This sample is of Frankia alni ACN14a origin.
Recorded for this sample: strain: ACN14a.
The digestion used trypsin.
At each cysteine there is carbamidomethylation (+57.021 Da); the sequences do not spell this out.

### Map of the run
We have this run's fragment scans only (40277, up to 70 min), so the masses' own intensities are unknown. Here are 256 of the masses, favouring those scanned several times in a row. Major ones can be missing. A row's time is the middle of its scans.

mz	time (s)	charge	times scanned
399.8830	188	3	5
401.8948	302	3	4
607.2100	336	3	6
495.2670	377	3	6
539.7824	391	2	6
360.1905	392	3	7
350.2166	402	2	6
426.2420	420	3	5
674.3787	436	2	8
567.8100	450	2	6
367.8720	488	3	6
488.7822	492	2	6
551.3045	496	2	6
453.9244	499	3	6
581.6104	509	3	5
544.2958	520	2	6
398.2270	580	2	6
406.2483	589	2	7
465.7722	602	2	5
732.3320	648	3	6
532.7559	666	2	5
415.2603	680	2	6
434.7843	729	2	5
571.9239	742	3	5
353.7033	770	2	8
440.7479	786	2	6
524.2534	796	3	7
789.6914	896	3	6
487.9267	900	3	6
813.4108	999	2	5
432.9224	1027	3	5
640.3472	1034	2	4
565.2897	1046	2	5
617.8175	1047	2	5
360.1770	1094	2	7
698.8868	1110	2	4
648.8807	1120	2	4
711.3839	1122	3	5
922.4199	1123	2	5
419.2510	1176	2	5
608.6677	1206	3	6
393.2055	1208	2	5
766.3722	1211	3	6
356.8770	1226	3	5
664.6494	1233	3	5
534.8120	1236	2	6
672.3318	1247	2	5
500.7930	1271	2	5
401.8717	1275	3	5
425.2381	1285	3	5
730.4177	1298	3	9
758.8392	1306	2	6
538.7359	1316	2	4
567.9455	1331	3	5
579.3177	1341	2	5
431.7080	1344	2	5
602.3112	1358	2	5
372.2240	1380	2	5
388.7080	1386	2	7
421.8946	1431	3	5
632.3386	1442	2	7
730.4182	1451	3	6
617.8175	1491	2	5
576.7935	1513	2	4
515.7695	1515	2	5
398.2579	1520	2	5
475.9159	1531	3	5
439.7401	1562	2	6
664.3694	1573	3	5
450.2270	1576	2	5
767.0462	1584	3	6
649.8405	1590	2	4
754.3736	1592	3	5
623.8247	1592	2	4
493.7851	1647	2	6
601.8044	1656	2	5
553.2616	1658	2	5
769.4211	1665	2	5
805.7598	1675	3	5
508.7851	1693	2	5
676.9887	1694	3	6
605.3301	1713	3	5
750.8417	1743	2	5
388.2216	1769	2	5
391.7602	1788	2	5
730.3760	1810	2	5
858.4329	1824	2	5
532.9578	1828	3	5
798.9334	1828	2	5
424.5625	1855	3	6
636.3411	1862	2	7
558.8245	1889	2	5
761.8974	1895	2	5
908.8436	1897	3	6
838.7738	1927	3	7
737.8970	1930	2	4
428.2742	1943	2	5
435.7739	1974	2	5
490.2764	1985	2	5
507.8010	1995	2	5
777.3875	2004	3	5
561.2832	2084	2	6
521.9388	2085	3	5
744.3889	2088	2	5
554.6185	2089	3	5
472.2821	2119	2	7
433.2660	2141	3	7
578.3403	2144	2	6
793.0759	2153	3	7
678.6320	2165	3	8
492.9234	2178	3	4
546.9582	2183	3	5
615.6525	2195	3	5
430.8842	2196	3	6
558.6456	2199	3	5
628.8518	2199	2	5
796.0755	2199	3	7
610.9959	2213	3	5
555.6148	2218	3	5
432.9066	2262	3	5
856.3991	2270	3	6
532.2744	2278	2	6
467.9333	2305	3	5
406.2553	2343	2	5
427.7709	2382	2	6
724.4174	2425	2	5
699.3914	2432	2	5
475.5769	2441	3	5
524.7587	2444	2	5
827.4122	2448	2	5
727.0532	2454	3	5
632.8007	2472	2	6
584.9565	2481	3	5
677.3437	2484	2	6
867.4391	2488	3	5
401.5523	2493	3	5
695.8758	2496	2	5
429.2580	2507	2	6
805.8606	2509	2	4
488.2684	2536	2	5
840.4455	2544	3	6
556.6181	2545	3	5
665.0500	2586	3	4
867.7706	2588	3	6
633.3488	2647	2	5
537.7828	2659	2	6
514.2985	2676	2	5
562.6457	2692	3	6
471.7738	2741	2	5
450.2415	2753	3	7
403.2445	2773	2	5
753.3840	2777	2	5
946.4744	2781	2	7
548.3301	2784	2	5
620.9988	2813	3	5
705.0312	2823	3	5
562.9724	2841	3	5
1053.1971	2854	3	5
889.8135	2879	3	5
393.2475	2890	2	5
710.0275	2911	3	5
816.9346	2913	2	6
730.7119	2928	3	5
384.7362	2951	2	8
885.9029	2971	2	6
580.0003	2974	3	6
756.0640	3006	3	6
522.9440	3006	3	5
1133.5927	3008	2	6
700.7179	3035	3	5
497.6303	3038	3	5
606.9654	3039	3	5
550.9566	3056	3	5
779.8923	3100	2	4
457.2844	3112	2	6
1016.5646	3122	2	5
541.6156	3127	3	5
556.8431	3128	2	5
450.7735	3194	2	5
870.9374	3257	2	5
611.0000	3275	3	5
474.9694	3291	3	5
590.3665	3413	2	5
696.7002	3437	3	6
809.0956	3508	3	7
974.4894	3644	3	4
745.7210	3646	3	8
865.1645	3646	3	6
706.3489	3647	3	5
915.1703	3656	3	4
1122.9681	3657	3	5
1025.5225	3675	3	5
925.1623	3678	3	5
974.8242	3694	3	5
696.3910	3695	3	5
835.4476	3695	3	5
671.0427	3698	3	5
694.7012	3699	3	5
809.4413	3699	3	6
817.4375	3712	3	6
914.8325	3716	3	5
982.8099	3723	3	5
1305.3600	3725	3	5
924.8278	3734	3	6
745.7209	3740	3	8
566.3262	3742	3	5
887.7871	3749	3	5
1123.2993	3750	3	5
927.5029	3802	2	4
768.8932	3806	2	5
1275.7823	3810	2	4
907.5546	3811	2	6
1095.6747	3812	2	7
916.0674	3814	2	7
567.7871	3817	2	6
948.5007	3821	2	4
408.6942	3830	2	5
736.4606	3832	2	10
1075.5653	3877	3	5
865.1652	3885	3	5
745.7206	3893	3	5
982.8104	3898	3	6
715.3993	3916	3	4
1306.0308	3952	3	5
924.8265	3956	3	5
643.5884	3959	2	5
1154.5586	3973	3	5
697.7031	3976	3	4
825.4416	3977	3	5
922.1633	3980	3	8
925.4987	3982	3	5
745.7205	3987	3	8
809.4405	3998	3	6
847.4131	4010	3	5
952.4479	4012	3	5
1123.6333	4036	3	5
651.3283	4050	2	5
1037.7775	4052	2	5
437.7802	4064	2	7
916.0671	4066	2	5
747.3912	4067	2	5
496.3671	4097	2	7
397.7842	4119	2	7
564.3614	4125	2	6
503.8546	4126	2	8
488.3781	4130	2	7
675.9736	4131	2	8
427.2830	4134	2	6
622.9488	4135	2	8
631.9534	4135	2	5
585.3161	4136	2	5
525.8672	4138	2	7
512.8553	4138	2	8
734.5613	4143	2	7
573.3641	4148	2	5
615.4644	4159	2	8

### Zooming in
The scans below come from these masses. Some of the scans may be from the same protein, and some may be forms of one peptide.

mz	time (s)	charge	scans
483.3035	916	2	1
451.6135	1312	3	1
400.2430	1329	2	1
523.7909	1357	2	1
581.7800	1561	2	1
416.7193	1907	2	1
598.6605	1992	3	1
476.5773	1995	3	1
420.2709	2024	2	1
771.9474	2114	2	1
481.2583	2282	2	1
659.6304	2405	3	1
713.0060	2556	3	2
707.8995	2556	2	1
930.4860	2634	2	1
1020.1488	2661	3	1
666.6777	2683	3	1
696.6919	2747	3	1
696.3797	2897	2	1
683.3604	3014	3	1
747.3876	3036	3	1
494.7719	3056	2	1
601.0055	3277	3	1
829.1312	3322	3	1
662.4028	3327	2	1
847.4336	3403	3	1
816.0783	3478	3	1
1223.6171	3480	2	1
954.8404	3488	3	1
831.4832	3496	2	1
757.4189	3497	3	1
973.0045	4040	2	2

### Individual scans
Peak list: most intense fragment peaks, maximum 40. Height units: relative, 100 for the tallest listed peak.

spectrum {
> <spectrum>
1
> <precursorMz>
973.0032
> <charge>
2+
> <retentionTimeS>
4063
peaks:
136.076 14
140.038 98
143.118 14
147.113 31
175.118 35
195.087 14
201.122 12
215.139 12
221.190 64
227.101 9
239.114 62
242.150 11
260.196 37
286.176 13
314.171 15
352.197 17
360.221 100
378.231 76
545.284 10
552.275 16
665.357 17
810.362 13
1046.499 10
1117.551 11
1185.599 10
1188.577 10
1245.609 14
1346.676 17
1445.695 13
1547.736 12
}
Fragment ions: no ion series assigned
Likeliest peptide: unknown

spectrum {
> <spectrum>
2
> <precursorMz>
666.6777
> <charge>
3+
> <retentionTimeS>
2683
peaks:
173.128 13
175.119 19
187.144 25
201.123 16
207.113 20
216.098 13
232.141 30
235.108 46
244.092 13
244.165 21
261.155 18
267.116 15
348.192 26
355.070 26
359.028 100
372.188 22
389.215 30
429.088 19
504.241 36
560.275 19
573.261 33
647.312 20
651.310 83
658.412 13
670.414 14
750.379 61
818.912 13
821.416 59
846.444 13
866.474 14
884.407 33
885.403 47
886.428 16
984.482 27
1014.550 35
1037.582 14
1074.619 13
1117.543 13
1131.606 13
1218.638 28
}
Fragment ions: y3 +GGK (261.155), y4 +Q (389.215), y5 +D (504.241), y6 +F (651.310), y7 +V (750.379), y8 +A (821.416), y9 +Y (984.482), b6 (670.414), b9 +TNE (1014.550), y4-NH3 (372.188)
Likeliest peptide: SKIIEVTNEYAVFDQGGK
Probability: 0.90

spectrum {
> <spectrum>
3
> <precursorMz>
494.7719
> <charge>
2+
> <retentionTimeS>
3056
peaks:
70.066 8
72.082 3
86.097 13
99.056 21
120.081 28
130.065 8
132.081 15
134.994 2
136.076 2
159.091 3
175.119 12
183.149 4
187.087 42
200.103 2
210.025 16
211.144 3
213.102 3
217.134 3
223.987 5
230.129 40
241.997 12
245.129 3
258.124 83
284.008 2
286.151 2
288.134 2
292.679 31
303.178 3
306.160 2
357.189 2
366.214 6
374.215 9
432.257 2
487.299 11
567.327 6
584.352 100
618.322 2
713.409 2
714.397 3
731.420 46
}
Fragment ions: y1 +R (175.119), y2 +Q (303.178), y3 +A (374.215), y4 +L (487.299), y5 +P (584.352), y5 2+ (292.679), y6 +F (731.420), y6 2+ (366.214), b2 +AW (258.124), y2-NH3 (286.151), y3-NH3 (357.189), y5-NH3 (567.327), y6-NH3 (714.397), a2 (230.129), PL-CO internal (183.149), AQ internal (200.103), PL internal (211.144), FP-CO internal (217.134), FP internal (245.129), P immonium (70.066), L/I immonium (86.097), F immonium (120.081), W immonium (159.091)
Likeliest peptide: AWFPLAQR
Probability: 0.99

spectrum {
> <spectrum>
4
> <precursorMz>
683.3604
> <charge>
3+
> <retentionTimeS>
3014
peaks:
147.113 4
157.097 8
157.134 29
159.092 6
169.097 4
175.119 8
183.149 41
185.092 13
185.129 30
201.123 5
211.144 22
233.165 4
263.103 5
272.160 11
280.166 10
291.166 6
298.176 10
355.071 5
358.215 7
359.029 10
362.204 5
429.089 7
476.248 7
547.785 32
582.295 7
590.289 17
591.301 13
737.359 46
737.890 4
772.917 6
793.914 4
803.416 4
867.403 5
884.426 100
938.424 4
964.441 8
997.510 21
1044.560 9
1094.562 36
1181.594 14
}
Fragment ions: y1 +R (175.119), y6 (803.416), y9 +GAI (1044.560), y15 2+ (772.917), b2 +FD (263.103), W immonium (159.092)
Likeliest peptide: FDLQAGGTTIGAIKAENWR
Probability: 0.90
Looks chimeric with: ALSPIFFNNAGSK/2 at m/z 683.36, with y1 (147.113), b2 (185.129), b3 (272.160), y3 (291.166), y4 (362.204), y5 (476.248), y6 (590.289), y7 (737.359), y8 (884.426), y9 (997.510), y10 (1094.562), y11 (1181.594)

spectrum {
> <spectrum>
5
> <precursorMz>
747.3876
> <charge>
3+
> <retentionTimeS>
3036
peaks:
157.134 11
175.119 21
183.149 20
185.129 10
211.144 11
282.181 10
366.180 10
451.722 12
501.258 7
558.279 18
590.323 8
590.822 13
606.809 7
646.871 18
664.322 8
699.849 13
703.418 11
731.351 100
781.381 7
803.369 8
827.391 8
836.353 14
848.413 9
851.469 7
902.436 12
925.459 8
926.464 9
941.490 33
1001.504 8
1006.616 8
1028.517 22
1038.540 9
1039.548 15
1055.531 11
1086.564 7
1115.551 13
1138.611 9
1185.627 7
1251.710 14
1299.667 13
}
Fragment ions: y1 +R (175.119), y6 (731.351), y6 2+ (366.180), y8 +PL (941.490), y9 +N (1055.531), y18 2+ (1028.517), b2 +IA (185.129), b3 +P (282.181), b10 (1086.564), b11 +V (1185.627), b12 +N (1299.667), b16-H2O 2+ (851.469), a2 (157.134), PL-CO internal (183.149), PL internal (211.144)
Likeliest peptide: IAPTGDRFEVVNPLPLCGER
Probability: 0.90

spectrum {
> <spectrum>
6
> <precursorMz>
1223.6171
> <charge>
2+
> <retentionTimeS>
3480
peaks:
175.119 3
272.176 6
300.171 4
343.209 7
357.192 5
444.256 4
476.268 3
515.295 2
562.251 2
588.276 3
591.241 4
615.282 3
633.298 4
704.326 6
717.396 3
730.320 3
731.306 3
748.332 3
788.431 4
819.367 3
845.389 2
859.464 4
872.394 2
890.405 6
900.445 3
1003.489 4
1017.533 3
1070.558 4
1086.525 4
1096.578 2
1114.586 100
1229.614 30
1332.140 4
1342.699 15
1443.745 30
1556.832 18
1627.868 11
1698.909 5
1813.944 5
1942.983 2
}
Fragment ions: y1 +R (175.119), y3 +PA (343.209), y4 +T (444.256), y5 +A (515.295), y7 +TT (717.396), y8 +A (788.431), y9 +A (859.464), y11 +GT (1017.533), y12 +P (1114.586), y13 +D (1229.614), y14 +I (1342.699), y15 +T (1443.745), y16 +L (1556.832), y17 +A (1627.868), y18 +A (1698.909), y19 +D (1813.944), y20 +E (1942.983), b2 +WL (300.171), b3 +G (357.192), b5 +FE (633.298), b6 +D (748.332), b7 +A (819.367), b8 +A (890.405), b9 +L (1003.489), y12-H2O (1096.578), b6-H2O (730.320), b8-H2O (872.394), b10-H2O (1086.525), a2 (272.176)
Likeliest peptide: WLGFEDAALTIDPGTAATTATPAR
Probability: 0.99

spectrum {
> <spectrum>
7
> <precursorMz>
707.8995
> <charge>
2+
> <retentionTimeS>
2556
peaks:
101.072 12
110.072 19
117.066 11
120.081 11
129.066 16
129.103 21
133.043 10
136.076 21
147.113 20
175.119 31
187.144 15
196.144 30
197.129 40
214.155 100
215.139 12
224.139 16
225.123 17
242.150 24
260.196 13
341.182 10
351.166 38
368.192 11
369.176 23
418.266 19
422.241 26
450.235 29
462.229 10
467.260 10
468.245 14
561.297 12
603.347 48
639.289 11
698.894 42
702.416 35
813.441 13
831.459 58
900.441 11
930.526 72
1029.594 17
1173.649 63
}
Fragment ions: y1 +K (147.113), y2 +L (260.196), y4 +SA (418.266), y6 +GQ (603.347), y7 +V (702.416), y8 +E (831.459), y9 +V (930.526), y10 +V (1029.594), y12 +GS (1173.649), b2 +QI (242.150), y1-H2O (129.103), y8-H2O (813.441), b2-H2O (224.139), b2-NH3 (225.123), b4-H2O (368.192), b4-NH3 (369.176), b5-H2O (467.260), b5-NH3 (468.245), a1 (101.072), a2 (214.155), p-H2O 2+ (698.894)
Likeliest peptide: QIGSVVEVGQSALK
Probability: 0.99

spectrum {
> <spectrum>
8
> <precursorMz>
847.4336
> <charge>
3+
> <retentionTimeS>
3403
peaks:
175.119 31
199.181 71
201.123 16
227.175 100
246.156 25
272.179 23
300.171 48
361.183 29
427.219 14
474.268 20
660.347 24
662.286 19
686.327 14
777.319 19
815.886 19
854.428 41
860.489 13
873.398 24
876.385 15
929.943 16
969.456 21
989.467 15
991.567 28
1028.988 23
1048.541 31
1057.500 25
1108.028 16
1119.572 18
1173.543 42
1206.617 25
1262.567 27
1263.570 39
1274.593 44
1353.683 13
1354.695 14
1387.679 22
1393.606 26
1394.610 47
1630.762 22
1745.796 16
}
Fragment ions: y1 +R (175.119), y3 +AD (361.183), y4 +L (474.268), y5 +W (660.347), y7 +GH (854.428), y8 +D (969.456), y10 +GF (1173.543), y11 +T (1274.593), y12 +L (1387.679), y15 +GGE (1630.762), y15 2+ (815.886), y16 +D (1745.796), y16 2+ (873.398), y17 2+ +L (929.943), y19 2+ +PT (1028.988), y20 2+ +G (1057.500), y21 2+ +T (1108.028), b2 +LL (227.175), a2 (199.181), VT internal (201.123), WL internal (300.171), PTLD internal (427.219)
Likeliest peptide: LLVTGPTLDGGELTGFDGHWLADR
Probability: 0.99

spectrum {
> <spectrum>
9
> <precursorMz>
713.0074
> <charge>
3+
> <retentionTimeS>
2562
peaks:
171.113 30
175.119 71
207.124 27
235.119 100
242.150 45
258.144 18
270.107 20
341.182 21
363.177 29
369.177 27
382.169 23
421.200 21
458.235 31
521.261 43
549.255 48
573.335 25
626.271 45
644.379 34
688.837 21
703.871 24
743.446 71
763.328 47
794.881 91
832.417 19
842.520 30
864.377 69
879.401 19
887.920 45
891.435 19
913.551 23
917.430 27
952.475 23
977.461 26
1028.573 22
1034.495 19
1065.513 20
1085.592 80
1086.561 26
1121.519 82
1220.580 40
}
Fragment ions: y1 +R (175.119), y5 (626.271), y6 +H (763.328), y6 2+ (382.169), y7 +T (864.377), y8 +I (977.461), y10 +GS (1121.519), y11 +V (1220.580), y13 2+ +GV (688.837), y15 2+ +PD (794.881), y16 2+ +W (887.920), b4 (363.177), b5 +W (549.255), b9 (917.430), y16-NH3 2+ (879.401), a5 (521.261), PH-CO internal (207.124), PH internal (235.119), GSI internal (258.144), PDG internal (270.107), PDGV internal (369.177), PHW internal (421.200)
Likeliest peptide: GAPHWPDGVVGSITHCAGYR
Probability: 0.99

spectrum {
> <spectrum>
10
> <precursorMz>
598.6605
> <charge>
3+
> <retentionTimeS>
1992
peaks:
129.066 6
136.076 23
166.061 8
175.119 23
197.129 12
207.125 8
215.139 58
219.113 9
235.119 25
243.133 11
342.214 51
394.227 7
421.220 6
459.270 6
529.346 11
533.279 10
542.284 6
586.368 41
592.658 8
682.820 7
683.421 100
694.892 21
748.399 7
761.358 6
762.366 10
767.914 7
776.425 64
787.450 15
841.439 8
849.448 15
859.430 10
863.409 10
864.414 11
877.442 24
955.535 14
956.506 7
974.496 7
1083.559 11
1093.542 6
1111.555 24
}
Fragment ions: y1 +R (175.119), y5 (529.346), y6 +G (586.368), y7 +P (683.421), y7 2+ (342.214), y9 2+ +PH (459.270), y13 2+ (694.892), y14 2+ +Y (776.425), b2 +EI (243.133), b6 (748.399), b7 +E (877.442), b8 +P (974.496), b9 +H (1111.555), y14-NH3 2+ (767.914), b7-H2O (859.430), b9-H2O (1093.542), a2 (215.139), a7 (849.448), a9 (1083.559), p-H2O 3+ (592.658), PH-CO internal (207.125), PH internal (235.119), Y immonium (136.076)
Likeliest peptide: EIYSVREPHPGGILAR
Probability: 0.99

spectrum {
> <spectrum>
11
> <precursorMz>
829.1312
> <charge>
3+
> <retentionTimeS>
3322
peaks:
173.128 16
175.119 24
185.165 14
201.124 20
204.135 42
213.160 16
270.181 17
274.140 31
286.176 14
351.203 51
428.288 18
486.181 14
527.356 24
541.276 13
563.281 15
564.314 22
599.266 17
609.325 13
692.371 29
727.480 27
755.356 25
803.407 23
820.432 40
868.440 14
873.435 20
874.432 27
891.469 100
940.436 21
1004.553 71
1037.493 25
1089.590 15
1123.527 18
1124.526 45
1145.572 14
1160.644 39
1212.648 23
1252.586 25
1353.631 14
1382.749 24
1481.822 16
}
Fragment ions: y2 +GK (204.135), y3 +F (351.203), y5 +NV (564.314), y6 +Q (692.371), y7 +Q (820.432), y8 +A (891.469), y9 +I (1004.553), y11 +GV (1160.644), b4 (428.288), b5 +V (527.356), b12 (1212.648), b14 +LG (1382.749), b15 +V (1481.822), y7-NH3 (803.407), SL-CO internal (173.128), VI-CO internal (185.165), SL internal (201.124), VI internal (213.160), LGV internal (270.181), PDGSE internal (486.181), PDGSEL internal (599.266)
Likeliest peptide: SKVIVSLPDGSELGVIAQQNVFGK
Probability: 0.99

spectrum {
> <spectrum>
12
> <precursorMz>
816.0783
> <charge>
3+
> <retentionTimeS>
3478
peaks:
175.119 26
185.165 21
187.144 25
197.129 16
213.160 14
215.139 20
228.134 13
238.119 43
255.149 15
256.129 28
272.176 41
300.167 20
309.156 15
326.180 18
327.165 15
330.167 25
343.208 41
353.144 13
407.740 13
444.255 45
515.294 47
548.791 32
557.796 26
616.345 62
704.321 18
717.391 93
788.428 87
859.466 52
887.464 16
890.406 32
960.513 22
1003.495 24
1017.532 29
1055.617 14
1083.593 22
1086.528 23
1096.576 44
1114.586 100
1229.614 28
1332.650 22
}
The same neutral mass as scan 6, in a different charge state and at about the same time. Shared peaks include scan 6's y4, y5, y7, y8, y9, y11, y12 and y13.
Fragment ions: y1 +R (175.119), y3 +PA (343.208), y4 +T (444.255), y5 +A (515.294), y6 +T (616.345), y7 +T (717.391), y8 +A (788.428), y9 +A (859.466), y10 +T (960.513), y11 +G (1017.532), y12 +P (1114.586), y12 2+ (557.796), y13 +D (1229.614), b8 (890.406), b9 +L (1003.495), b12 +TID (1332.650), y3-NH3 (326.180), y12-H2O (1096.576), y12-H2O 2+ (548.791), b10-H2O (1086.528), a2 (272.176), LT-CO internal (187.144), LT-H2O internal (197.129), LT internal (215.139), PGT-H2O internal (238.119), PGT internal (256.129), PGTA internal (327.165), TID internal (330.167)
Likeliest peptide: WLGFEDAALTIDPGTAATTATPAR
Probability: 0.99

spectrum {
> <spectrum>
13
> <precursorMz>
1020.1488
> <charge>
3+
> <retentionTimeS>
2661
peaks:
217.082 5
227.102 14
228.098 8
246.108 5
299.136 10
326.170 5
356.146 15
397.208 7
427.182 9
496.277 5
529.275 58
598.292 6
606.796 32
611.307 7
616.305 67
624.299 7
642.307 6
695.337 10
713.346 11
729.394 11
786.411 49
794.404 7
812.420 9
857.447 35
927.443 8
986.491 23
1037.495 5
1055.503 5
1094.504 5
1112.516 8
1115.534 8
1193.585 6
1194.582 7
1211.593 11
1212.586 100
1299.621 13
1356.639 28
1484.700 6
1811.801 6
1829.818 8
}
Fragment ions: no ion series assigned
Likeliest peptide: unknown

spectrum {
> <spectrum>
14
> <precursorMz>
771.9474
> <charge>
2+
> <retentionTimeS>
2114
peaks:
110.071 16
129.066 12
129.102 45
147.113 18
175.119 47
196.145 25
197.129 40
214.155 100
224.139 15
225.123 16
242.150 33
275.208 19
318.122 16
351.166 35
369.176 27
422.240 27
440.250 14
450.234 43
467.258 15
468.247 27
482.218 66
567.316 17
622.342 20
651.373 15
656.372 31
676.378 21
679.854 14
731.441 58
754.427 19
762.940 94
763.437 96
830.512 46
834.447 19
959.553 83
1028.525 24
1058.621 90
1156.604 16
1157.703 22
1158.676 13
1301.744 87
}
Compared with scan 7, the neutral mass is about 128.10 Da heavier. The peaks in common include scan 7's b2 and y1. Shifted by that mass: that scan's y6 to 731.441 (y7 here), y7 to 830.512 (y8 here), y8 to 959.553 (y9 here), y9 to 1058.621 (y10 here), y12 to 1301.744 (y13 here).
Fragment ions: y1 +K (147.113), y2 +K (275.208), y7 (731.441), y8 +V (830.512), y9 +E (959.553), y10 +V (1058.621), y13 +GSV (1301.744), y13 2+ (651.373), b2 +QI (242.150), y1-H2O (129.102), b2-H2O (224.139), b2-NH3 (225.123), b4-NH3 (369.176), b5-H2O (467.258), b5-NH3 (468.247), b6-NH3 (567.316), a2 (214.155), p-H2O 2+ (762.940), p-NH3 2+ (763.437)
Likeliest peptide: QIGSVVEVGQSALKK
Probability: 0.99

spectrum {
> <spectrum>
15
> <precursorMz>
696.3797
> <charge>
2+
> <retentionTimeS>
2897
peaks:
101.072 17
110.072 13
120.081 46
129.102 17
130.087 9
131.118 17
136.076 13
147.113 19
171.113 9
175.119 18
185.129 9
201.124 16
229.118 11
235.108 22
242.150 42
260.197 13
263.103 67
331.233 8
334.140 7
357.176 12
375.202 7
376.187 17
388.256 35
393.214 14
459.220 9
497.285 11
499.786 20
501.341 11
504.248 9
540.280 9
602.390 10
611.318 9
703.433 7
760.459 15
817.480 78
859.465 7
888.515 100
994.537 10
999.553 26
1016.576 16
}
Fragment ions: y1 +K (147.113), y2 +I (260.197), y3 +A (331.233), y4 +G (388.256), y5 +I (501.341), y6 +T (602.390), y7 +T (703.433), y8 +G (760.459), y9 +G (817.480), y10 +A (888.515), y11 +Q (1016.576), b2 +FD (263.103), b3 +L (376.187), b4 +Q (504.248), y1-H2O (129.102), y1-NH3 (130.087), y11-NH3 (999.553), y11-H2O 2+ (499.786), a2 (235.108), IG internal (171.113), AI internal (185.129), DL-CO internal (201.124), DL internal (229.118), LQ internal (242.150), DLQ internal (357.176), Q immonium (101.072), F immonium (120.081)
Likeliest peptide: FDLQAGGTTIGAIK
Probability: 0.99

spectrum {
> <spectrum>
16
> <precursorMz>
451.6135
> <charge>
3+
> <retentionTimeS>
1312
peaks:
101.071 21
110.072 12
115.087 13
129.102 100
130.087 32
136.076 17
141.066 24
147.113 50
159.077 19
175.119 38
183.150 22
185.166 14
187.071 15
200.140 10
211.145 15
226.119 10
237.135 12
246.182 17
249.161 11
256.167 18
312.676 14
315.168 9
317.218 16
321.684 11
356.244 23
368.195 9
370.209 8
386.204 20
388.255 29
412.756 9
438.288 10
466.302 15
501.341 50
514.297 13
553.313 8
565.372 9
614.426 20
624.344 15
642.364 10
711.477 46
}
Fragment ions: y1 +K (147.113), y2 +V (246.182), y3 +A (317.218), y4 +A (388.255), y5 +L (501.341), y6 +L (614.426), y7 +P (711.477), y7 2+ (356.244), b2 +AD (187.071), b3 +K (315.168), b4 +A (386.204), b5 +K (514.297), b6 +Q (642.364), b6 2+ (321.684), b7 2+ +P (370.209), y1-H2O (129.102), y1-NH3 (130.087), b4-H2O (368.195), b6-H2O (624.344), b6-H2O 2+ (312.676), a2 (159.077), PL-CO internal (183.150), KA internal (200.140), PL internal (211.145), QP internal (226.119), LAA internal (256.167), PLLAA internal (466.302), PLLAAV internal (565.372), Q immonium (101.071)
Likeliest peptide: ADKAKQPLLAAVK
Probability: 0.99

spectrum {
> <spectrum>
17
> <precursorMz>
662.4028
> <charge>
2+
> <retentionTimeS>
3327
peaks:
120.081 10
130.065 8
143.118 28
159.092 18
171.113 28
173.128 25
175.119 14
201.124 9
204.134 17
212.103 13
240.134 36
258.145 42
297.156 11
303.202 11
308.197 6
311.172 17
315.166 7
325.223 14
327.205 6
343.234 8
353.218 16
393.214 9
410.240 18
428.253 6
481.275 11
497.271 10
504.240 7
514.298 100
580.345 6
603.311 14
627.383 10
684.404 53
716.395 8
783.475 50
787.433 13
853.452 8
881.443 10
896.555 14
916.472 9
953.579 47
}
Fragment ions: y2 +GK (204.134), y3 +V (303.202), y5 +PN (514.298), y6 +L (627.383), y7 +G (684.404), y8 +V (783.475), y9 +I (896.555), y10 +G (953.579), b2 +GL (171.113), b3 +S (258.145), b5 +IG (428.253), y5-NH3 (497.271), b3-H2O (240.134), b4-H2O (353.218), b5-H2O (410.240), a2 (143.118), LS-CO internal (173.128), LS internal (201.124), PN internal (212.103), PNV internal (311.172), GIVG internal (327.205)
Likeliest peptide: GLSIGIVGLPNVGK
Probability: 0.99

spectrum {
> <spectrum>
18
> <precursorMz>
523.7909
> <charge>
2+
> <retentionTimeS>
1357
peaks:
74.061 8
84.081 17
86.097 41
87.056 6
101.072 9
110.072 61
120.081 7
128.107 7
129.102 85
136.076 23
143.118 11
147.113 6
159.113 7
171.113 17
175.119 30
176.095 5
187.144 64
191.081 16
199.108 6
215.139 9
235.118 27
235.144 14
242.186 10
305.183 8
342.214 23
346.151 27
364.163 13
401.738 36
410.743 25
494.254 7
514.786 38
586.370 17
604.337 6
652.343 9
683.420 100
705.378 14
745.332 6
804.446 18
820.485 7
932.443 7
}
Relative to scan 10, this peptide measures about 747.39 Da lighter. Recurring here: scan 10's y1, y6, y7 and y7 2+. Shifted by that mass: scan 10's b9 to 364.163 (b3 here).
Fragment ions: y1 +R (175.119), y6 (586.370), y7 +P (683.420), y7 2+ (342.214), y8 +H (820.485), y8 2+ (410.743), b3 +EPH (364.163), b3-H2O (346.151), a2 (199.108), p-H2O 2+ (514.786), GI-CO internal (143.118), GI internal (171.113), PH internal (235.118), L/I immonium (86.097), H immonium (110.072)
Likeliest peptide: EPHPGGILAR
Probability: 0.90

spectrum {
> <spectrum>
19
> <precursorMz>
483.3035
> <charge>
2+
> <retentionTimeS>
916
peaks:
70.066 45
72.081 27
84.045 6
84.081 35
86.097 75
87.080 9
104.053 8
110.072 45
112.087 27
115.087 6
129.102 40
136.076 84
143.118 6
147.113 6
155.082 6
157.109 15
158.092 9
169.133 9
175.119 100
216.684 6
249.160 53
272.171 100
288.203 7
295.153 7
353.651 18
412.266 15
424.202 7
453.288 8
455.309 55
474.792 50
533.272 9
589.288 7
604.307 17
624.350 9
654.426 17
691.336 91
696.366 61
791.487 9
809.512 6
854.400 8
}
Fragment ions: y1 +R (175.119), y7 (809.512), b6 (654.426), b7 +H (791.487), y1-H2O (157.109), y1-NH3 (158.092), y2-NH3 (295.153), p-NH3 2+ (474.792), V immonium (72.081), L/I immonium (86.097), H immonium (110.072), R-NH3 immonium (112.087)
Likeliest peptide: RVTALIHR
Probability: 0.50

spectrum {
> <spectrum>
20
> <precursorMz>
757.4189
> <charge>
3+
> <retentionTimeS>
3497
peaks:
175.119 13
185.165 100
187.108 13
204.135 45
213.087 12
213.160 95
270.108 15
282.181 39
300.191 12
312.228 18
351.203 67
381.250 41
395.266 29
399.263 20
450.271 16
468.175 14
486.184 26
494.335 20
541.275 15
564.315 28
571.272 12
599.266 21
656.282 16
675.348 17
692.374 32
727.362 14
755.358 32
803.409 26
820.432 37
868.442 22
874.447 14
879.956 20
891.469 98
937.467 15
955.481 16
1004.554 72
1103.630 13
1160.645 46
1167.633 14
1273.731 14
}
Relative to scan 11, the neutral mass is about 215.14 Da lighter. Recurring here: scan 11's y2, y3, y5, y6, y7, y8, y9 and y11. Shifted by that mass: that scan's b5 to 312.228 (b3 here), b14 to 1167.633 (b12 here).
Fragment ions: y2 +GK (204.135), y3 +F (351.203), y4 +V (450.271), y5 +N (564.315), y6 +Q (692.374), y7 +Q (820.432), y8 +A (891.469), y9 +I (1004.554), y10 +V (1103.630), y11 +G (1160.645), y12 +L (1273.731), y17 2+ (879.956), b2 +VI (213.160), b3 +V (312.228), b4 +S (399.263), b12 (1167.633), y2-NH3 (187.108), y6-NH3 (675.348), y7-NH3 (803.409), y8-NH3 (874.447), b4-H2O (381.250), b5-H2O (494.335), a2 (185.165), PD internal (213.087), PDG internal (270.108), IVS-H2O internal (282.181), IVS internal (300.191), PDGSE internal (486.184), PDGSEL internal (599.266)
Likeliest peptide: VIVSLPDGSELGVIAQQNVFGK
Probability: 0.99

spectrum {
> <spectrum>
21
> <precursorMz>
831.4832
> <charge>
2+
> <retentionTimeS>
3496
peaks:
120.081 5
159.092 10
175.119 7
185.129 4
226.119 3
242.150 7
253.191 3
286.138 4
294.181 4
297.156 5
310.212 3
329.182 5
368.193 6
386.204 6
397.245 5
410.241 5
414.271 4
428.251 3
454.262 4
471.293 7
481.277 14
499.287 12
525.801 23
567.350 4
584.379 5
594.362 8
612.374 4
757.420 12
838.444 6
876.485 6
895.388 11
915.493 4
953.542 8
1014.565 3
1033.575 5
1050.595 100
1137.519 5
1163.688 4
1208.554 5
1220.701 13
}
Fragment ions: y1 +R (175.119), y7 (757.420), y9 +PV (953.542), y10 +P (1050.595), y10 2+ (525.801), y11 +L (1163.688), y12 +G (1220.701), b2 +AL (185.129), b4 +SG (329.182), b6 +LG (499.287), b7 +L (612.374), y10-NH3 (1033.575), b6-H2O (481.277), b7-H2O (594.362), a6 (471.293), a7 (584.379), PPV internal (294.181), VPI internal (310.212)
Likeliest peptide: ALSGLGLPPVPILSGDR
Probability: 0.99

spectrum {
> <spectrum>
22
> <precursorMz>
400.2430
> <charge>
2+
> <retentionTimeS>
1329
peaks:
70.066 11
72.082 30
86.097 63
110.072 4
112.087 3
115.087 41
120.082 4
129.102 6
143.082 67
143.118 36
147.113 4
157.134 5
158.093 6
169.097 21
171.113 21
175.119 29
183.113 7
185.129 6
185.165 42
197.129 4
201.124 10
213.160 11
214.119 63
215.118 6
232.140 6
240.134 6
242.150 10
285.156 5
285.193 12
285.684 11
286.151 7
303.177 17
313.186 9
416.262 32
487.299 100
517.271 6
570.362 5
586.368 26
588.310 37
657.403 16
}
Fragment ions: y1 +R (175.119), y2 +G (232.140), y3 +A (303.177), y4 +L (416.262), y5 +A (487.299), y6 +V (586.368), y7 +A (657.403), b2 +AA (143.082), b3 +A (214.119), b4 +V (313.186), y1-NH3 (158.093), y3-NH3 (286.151), a2 (115.087), a4 (285.193), AV-CO internal (143.118), AL-CO internal (157.134), AV internal (171.113), AL internal (185.129), AAV internal (242.150), V immonium (72.082), L/I immonium (86.097), R-NH3 immonium (112.087)
Likeliest peptide: AAAVALAGR
Probability: 0.99

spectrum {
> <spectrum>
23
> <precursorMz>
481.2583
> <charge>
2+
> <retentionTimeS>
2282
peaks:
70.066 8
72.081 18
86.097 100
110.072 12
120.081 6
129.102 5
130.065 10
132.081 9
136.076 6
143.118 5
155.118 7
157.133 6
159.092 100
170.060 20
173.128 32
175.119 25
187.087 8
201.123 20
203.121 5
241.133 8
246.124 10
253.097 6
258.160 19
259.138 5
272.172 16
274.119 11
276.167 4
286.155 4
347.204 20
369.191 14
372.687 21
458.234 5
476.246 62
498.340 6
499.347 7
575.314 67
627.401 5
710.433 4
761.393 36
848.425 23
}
Fragment ions: y1 +R (175.119), y2 +T (276.167), y3 +A (347.204), y4 +E (476.246), y5 +V (575.314), y6 +W (761.393), y7 +S (848.425), b2 +LS (201.123), y2-NH3 (259.138), y4-H2O (458.234), y6-NH3 2+ (372.687), b3-H2O (369.191), a2 (173.128), SW-CO internal (246.124), WV-CO internal (258.160), SW internal (274.119), WV internal (286.155), V immonium (72.081), L/I immonium (86.097), W immonium (159.092)
Likeliest peptide: LSWVEATR
Probability: 0.99

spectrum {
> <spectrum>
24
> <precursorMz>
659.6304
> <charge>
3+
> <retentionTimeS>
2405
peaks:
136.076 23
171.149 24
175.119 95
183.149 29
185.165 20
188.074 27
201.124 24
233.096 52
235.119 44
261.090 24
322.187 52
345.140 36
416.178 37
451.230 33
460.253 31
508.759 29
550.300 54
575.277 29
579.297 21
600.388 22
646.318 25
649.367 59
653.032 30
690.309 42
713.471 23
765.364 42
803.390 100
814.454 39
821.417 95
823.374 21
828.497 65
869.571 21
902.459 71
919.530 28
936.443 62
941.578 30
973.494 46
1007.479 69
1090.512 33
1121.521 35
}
Fragment ions: y1 +R (175.119), y2 +F (322.187), y3 +E (451.230), y4 +V (550.300), y5 +V (649.367), y7 +GD (821.417), y8 +D (936.443), y9 +A (1007.479), b2 +ME (261.090), b7 (823.374), y10-CH4SO (1090.512), a2 (233.096), Y immonium (136.076)
Likeliest peptide: MEGKDYVM[+15.9949]ADGDVVEFR
Probability: 0.99

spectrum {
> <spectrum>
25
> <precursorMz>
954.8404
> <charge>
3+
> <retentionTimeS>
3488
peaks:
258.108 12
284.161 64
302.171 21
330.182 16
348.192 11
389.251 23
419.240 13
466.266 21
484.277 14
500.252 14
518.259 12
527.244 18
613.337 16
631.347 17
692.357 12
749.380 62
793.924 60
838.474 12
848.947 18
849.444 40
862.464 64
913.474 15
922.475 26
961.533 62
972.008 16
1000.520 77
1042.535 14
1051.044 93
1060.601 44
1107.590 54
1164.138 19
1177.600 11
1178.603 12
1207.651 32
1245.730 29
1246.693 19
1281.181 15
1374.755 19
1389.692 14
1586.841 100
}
Fragment ions: y3 +ITR (389.251), y6 +STD (692.357), y7 +G (749.380), y8 +L (862.464), y9 +V (961.533), y10 +V (1060.601), y13 +EGK (1374.755), y15 +PD (1586.841), y15 2+ (793.924), y17 2+ +EQ (922.475), y18 2+ +V (972.008), y19 2+ +G (1000.520), y20 2+ +T (1051.044), y21 2+ +L (1107.590), y22 2+ +L (1164.138), y23 2+ +S (1207.651), y24 2+ +F (1281.181), b3 +STL (302.171), y16-H2O 2+ (848.947), y16-NH3 2+ (849.444), y17-H2O 2+ (913.474), y20-NH3 2+ (1042.535), b3-H2O (284.161), b5-H2O (518.259), b6-H2O (631.347), EQ internal (258.108), LFS-H2O internal (330.182), LFS internal (348.192), PDEGK internal (527.244)
Likeliest peptide: STLFSLLTGVEQPDEGKVVLGSTDITR
Probability: 0.99

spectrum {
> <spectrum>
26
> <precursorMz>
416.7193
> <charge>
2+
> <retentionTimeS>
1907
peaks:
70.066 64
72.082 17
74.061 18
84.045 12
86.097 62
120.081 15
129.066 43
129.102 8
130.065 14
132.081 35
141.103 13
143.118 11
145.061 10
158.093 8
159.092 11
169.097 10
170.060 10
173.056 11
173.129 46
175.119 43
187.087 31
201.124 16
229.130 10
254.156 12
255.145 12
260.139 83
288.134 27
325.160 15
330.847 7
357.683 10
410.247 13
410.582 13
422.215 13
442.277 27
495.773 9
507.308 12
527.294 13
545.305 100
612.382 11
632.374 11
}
Fragment ions: y1 +R (175.119), y5 (545.305), b2 +TW (288.134), y1-NH3 (158.093), y2-NH3 (229.130), y5-H2O (527.294), y6-NH3 2+ (357.683), a1 (74.061), a2 (260.139), E-H2O immonium (84.045), L/I immonium (86.097), W immonium (159.092)
Likeliest peptide: TWEGLAR
Probability: 0.55

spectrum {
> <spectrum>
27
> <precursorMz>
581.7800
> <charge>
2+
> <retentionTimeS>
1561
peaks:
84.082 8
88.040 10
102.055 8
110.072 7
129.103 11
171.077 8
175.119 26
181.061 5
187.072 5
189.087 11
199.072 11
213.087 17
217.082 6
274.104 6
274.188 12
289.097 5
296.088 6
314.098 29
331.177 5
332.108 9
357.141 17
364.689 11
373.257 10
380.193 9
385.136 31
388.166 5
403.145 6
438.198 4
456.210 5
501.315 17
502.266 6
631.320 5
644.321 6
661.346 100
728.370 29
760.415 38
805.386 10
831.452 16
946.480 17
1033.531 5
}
Fragment ions: y1 +R (175.119), y2 +V (274.188), y3 +V (373.257), y4 +Q (501.315), y5 +C (661.346), y5 2+ (331.177), y6 +V (760.415), y7 +A (831.452), y8 +D (946.480), b2 +ES (217.082), b3 +D (332.108), b4 +A (403.145), y5-NH3 (644.321), b2-H2O (199.072), b3-H2O (314.098), b4-H2O (385.136), a1 (102.055), a2 (189.087), DA internal (187.072), SDA internal (274.104), CQ internal (289.097), VCQ internal (388.166), D immonium (88.040)
Likeliest peptide: ESDAVCQVVR
Probability: 0.99
Looks chimeric with: ELHPDVNPDPEAQQR/3 at m/z 582.28, with b3 (380.193), y5 (631.320), y6 (728.370), b7 (805.386)

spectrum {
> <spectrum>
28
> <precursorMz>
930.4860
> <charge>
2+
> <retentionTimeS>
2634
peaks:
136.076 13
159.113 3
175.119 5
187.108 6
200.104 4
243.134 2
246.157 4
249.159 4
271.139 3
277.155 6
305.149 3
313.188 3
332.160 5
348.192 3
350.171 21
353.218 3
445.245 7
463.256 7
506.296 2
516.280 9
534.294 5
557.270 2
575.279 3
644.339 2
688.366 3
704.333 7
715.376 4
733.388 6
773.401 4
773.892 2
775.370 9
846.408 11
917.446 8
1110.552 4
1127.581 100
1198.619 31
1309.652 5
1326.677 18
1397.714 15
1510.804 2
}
Fragment ions: y1 +R (175.119), y2 +A (246.157), y7 (704.333), y8 +A (775.370), y9 +A (846.408), y10 +A (917.446), y12 +PL (1127.581), y13 +A (1198.619), y14 +Q (1326.677), y15 +A (1397.714), y16 +L (1510.804), b2 +SV (187.108), b3 +Y (350.171), b4 +L (463.256), b5 +A (534.294), b7 +QA (733.388), y12-NH3 (1110.552), y14-NH3 (1309.652), b3-H2O (332.160), b4-H2O (445.245), b5-H2O (516.280), b6-H2O (644.339), b7-H2O (715.376), a2 (159.113), a5 (506.296), AQ internal (200.104), YL-CO internal (249.159), AQA internal (271.139), YL internal (277.155), LAQ internal (313.188), YLA internal (348.192), APLA internal (353.218), Y immonium (136.076)
Likeliest peptide: SVYLAQAPLAAAGQSGEAR
Probability: 0.99

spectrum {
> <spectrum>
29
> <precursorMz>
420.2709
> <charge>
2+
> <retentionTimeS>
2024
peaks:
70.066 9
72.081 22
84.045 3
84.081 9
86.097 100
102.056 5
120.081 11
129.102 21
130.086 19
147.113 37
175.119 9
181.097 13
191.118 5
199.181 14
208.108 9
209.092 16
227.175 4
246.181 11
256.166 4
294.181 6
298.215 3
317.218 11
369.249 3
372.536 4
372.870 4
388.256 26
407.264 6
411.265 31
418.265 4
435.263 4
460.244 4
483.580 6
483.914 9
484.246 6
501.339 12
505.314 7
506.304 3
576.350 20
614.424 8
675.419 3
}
Relative to scan 16, this peptide measures about 513.29 Da lighter. Shared peaks include that scan's y1, y2, y3, y4, y5 and y6.
Fragment ions: y1 +K (147.113), y2 +V (246.181), y3 +A (317.218), y4 +A (388.256), y5 +L (501.339), y6 +L (614.424), y1-H2O (129.102), y1-NH3 (130.086), b2-H2O (208.108), b2-NH3 (209.092), b4-NH3 (435.263), b5-H2O (505.314), b6-H2O (576.350), b7-H2O (675.419), p-H2O 2+ (411.265), LL-CO internal (199.181), LL internal (227.175), LAA internal (256.166), LLA internal (298.215), LLAA internal (369.249), P immonium (70.066), V immonium (72.081), Q-NH3 immonium (84.045), K-NH3 immonium (84.081), L/I immonium (86.097)
Likeliest peptide: QPLLAAVK
Probability: 0.99

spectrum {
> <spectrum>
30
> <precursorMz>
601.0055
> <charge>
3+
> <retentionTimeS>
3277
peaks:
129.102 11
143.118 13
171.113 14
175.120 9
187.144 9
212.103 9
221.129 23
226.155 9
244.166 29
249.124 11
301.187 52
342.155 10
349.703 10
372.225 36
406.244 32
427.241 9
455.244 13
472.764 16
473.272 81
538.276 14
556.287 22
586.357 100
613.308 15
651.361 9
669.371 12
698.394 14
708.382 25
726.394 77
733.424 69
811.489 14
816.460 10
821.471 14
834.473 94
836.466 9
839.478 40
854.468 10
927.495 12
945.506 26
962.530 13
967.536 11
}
Fragment ions: y2 +PK (244.166), y3 +G (301.187), y4 +A (372.225), y5 +T (473.272), y6 +L (586.357), y7 +F (733.424), y8 +T (834.473), y9 +Q (962.530), b2 +IG (171.113), b4 +FH (455.244), b5 +T (556.287), b6 +L (669.371), b7 +G (726.394), b8 +L (839.478), b9 +Q (967.536), y1-H2O (129.102), y2-H2O (226.155), y8-H2O (816.460), y9-NH3 (945.506), y9-H2O 2+ (472.764), b5-H2O (538.276), b6-H2O (651.361), b7-H2O (708.382), b8-H2O (821.471), a2 (143.118), a7 (698.394), a8 (811.489), TF-CO internal (221.129), TF internal (249.124), GFH internal (342.155)
Likeliest peptide: IGFHTLGLQTFLTAGPK
Probability: 0.99

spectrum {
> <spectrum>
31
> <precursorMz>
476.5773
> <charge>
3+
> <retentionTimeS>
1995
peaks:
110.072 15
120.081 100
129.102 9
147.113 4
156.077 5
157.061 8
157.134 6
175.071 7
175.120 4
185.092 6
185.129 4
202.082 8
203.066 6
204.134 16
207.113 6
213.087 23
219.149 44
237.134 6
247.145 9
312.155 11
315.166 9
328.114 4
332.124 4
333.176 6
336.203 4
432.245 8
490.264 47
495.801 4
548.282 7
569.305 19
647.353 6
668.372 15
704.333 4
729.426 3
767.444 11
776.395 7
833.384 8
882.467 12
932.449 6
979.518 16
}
Fragment ions: y1 +K (147.113), y2 +G (204.134), y3 +E (333.176), y4 +V (432.245), y5 +H (569.305), y6 +V (668.372), y7 +V (767.444), y8 +D (882.467), y9 +P (979.518), y9 2+ (490.264), b2 +VF (247.145), b10 2+ (548.282), y1-H2O (129.102), y3-H2O (315.166), a2 (219.149), SD-CO internal (175.071), DP-CO internal (185.092), SD internal (203.066), DP internal (213.087), VH internal (237.134), PDV internal (312.155), DPD internal (328.114), VVH internal (336.203), PDVVHV internal (647.353), H immonium (110.072), F immonium (120.081)
Likeliest peptide: VFSDPDVVHVEGK
Probability: 0.99

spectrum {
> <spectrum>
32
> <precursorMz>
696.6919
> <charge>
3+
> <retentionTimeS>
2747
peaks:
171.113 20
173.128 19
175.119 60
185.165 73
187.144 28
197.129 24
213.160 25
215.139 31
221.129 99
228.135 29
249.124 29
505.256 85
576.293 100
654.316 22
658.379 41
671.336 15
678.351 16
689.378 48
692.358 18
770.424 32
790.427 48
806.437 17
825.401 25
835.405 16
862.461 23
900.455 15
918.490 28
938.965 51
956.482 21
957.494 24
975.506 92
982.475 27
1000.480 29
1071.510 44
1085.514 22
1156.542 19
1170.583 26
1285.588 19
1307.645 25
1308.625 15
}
Fragment ions: y1 +R (175.119), y5 (505.256), y6 +A (576.293), y7 +L (689.378), y8 +T (790.427), y10 +GA (918.490), y11 +G (975.506), b7 (671.336), b10 +PMT (1000.480), b12 +IG (1170.583), b7-NH3 (654.316), b10-H2O (982.475), IG internal (171.113), TI-CO internal (187.144), TI-H2O internal (197.129), TI internal (215.139), IGG internal (228.135)
Likeliest peptide: LKAEDGGPMTIGGATLAGAAMR
Probability: 0.90

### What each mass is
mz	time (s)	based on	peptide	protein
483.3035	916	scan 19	RVTALIHR (uncertain)	DUF3817 domain-containing protein (Q0RBF6), if the peptide is right
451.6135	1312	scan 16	ADKAKQPLLAAVK	ychF
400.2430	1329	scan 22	AAAVALAGR	Phosphopantetheinyl transferase PptA (Q0RNC8)
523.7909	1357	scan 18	EPHPGGILAR	Uncharacterized protein (Q0RCV6)
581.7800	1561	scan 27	ESDAVCQVVR	ychF
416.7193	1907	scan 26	TWEGLAR (uncertain)	DUF2510 domain-containing protein (Q0RI11), if the peptide is right
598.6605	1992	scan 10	EIYSVREPHPGGILAR	Uncharacterized protein (Q0RCV6)
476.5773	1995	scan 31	VFSDPDVVHVEGK	ychF
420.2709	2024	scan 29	QPLLAAVK	ychF
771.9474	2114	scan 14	QIGSVVEVGQSALKK	DUF2510 domain-containing protein (Q0RI11)
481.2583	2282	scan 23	LSWVEATR	Uncharacterized protein (Q0RCV6)
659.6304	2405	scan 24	MEGKDYVM[+15.9949]ADGDVVEFR	ychF
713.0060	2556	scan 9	GAPHWPDGVVGSITHCAGYR	Phosphopantetheinyl transferase PptA (Q0RNC8)
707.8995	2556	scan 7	QIGSVVEVGQSALK	DUF2510 domain-containing protein (Q0RI11)
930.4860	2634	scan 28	SVYLAQAPLAAAGQSGEAR	Branched-chain amino acid ABC transporter, ATP-binding protein (Q0RQN3)
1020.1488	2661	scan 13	unknown	-
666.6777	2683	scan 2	SKIIEVTNEYAVFDQGGK	DUF2510 domain-containing protein (Q0RI11)
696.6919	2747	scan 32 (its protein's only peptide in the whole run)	LKAEDGGPMTIGGATLAGAAMR	Bacterial bifunctional deaminase-reductase C-terminal domain-containing protein (Q0RJX0) (rests on one peptide)
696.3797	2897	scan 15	FDLQAGGTTIGAIK	DUF2510 domain-containing protein (Q0RI11)
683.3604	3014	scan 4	FDLQAGGTTIGAIKAENWR	DUF2510 domain-containing protein (Q0RI11)
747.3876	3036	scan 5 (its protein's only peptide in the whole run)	IAPTGDRFEVVNPLPLCGER	Leucine-binding protein domain-containing protein (Q0RLG5) (rests on one peptide)
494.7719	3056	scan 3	AWFPLAQR	Phosphopantetheinyl transferase PptA (Q0RNC8)
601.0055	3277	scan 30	IGFHTLGLQTFLTAGPK	ychF
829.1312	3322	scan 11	SKVIVSLPDGSELGVIAQQNVFGK	DUF2510 domain-containing protein (Q0RI11)
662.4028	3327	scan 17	GLSIGIVGLPNVGK	ychF
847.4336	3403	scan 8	LLVTGPTLDGGELTGFDGHWLADR	Phosphopantetheinyl transferase PptA (Q0RNC8)
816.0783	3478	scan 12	WLGFEDAALTIDPGTAATTATPAR	Phosphopantetheinyl transferase PptA (Q0RNC8)
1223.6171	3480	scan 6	WLGFEDAALTIDPGTAATTATPAR	Phosphopantetheinyl transferase PptA (Q0RNC8)
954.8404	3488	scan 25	STLFSLLTGVEQPDEGKVVLGSTDITR	Branched-chain amino acid ABC transporter, ATP-binding protein (Q0RQN3)
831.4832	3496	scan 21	ALSGLGLPPVPILSGDR	Phosphopantetheinyl transferase PptA (Q0RNC8)
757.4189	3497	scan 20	VIVSLPDGSELGVIAQQNVFGK	DUF2510 domain-containing protein (Q0RI11)
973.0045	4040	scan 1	unknown	-

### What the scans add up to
- Scans 2, 4, 7, 11, 14, 15 and 20: 7 peptides of DUF2510 domain-containing protein (FRAAL4219, Q0RI11). These scans cover residues 121-153, 191-214 and 217-235 of its 305 residues. Scan 26 may belong here too.
- Scans 3, 6, 8, 9, 12, 21 and 22: 6 peptides of Phosphopantetheinyl transferase PptA (FRAAL2312, Q0RNC8). These scans cover residues 53-98, 155-186 and 193-216 of its 240 residues.
- Scans 10, 18 and 23: 3 peptides of Uncharacterized protein (FRAAL6094, Q0RCV6). These scans cover residues 37-60 of its 122 residues.
- Scans 16, 17, 24, 27, 29, 30 and 31: 7 peptides of Ribosome-binding ATPase YchF (ychF, Q0RCR2). These scans cover residues 2-15, 96-118, 153-165, 267-283 and 339-355 of its 358 residues.
- Scans 25 and 28: 2 peptides of Branched-chain amino acid ABC transporter, ATP-binding protein (FRAAL1484, Q0RQN3). These scans cover residues 45-71 and 264-282 of its 282 residues.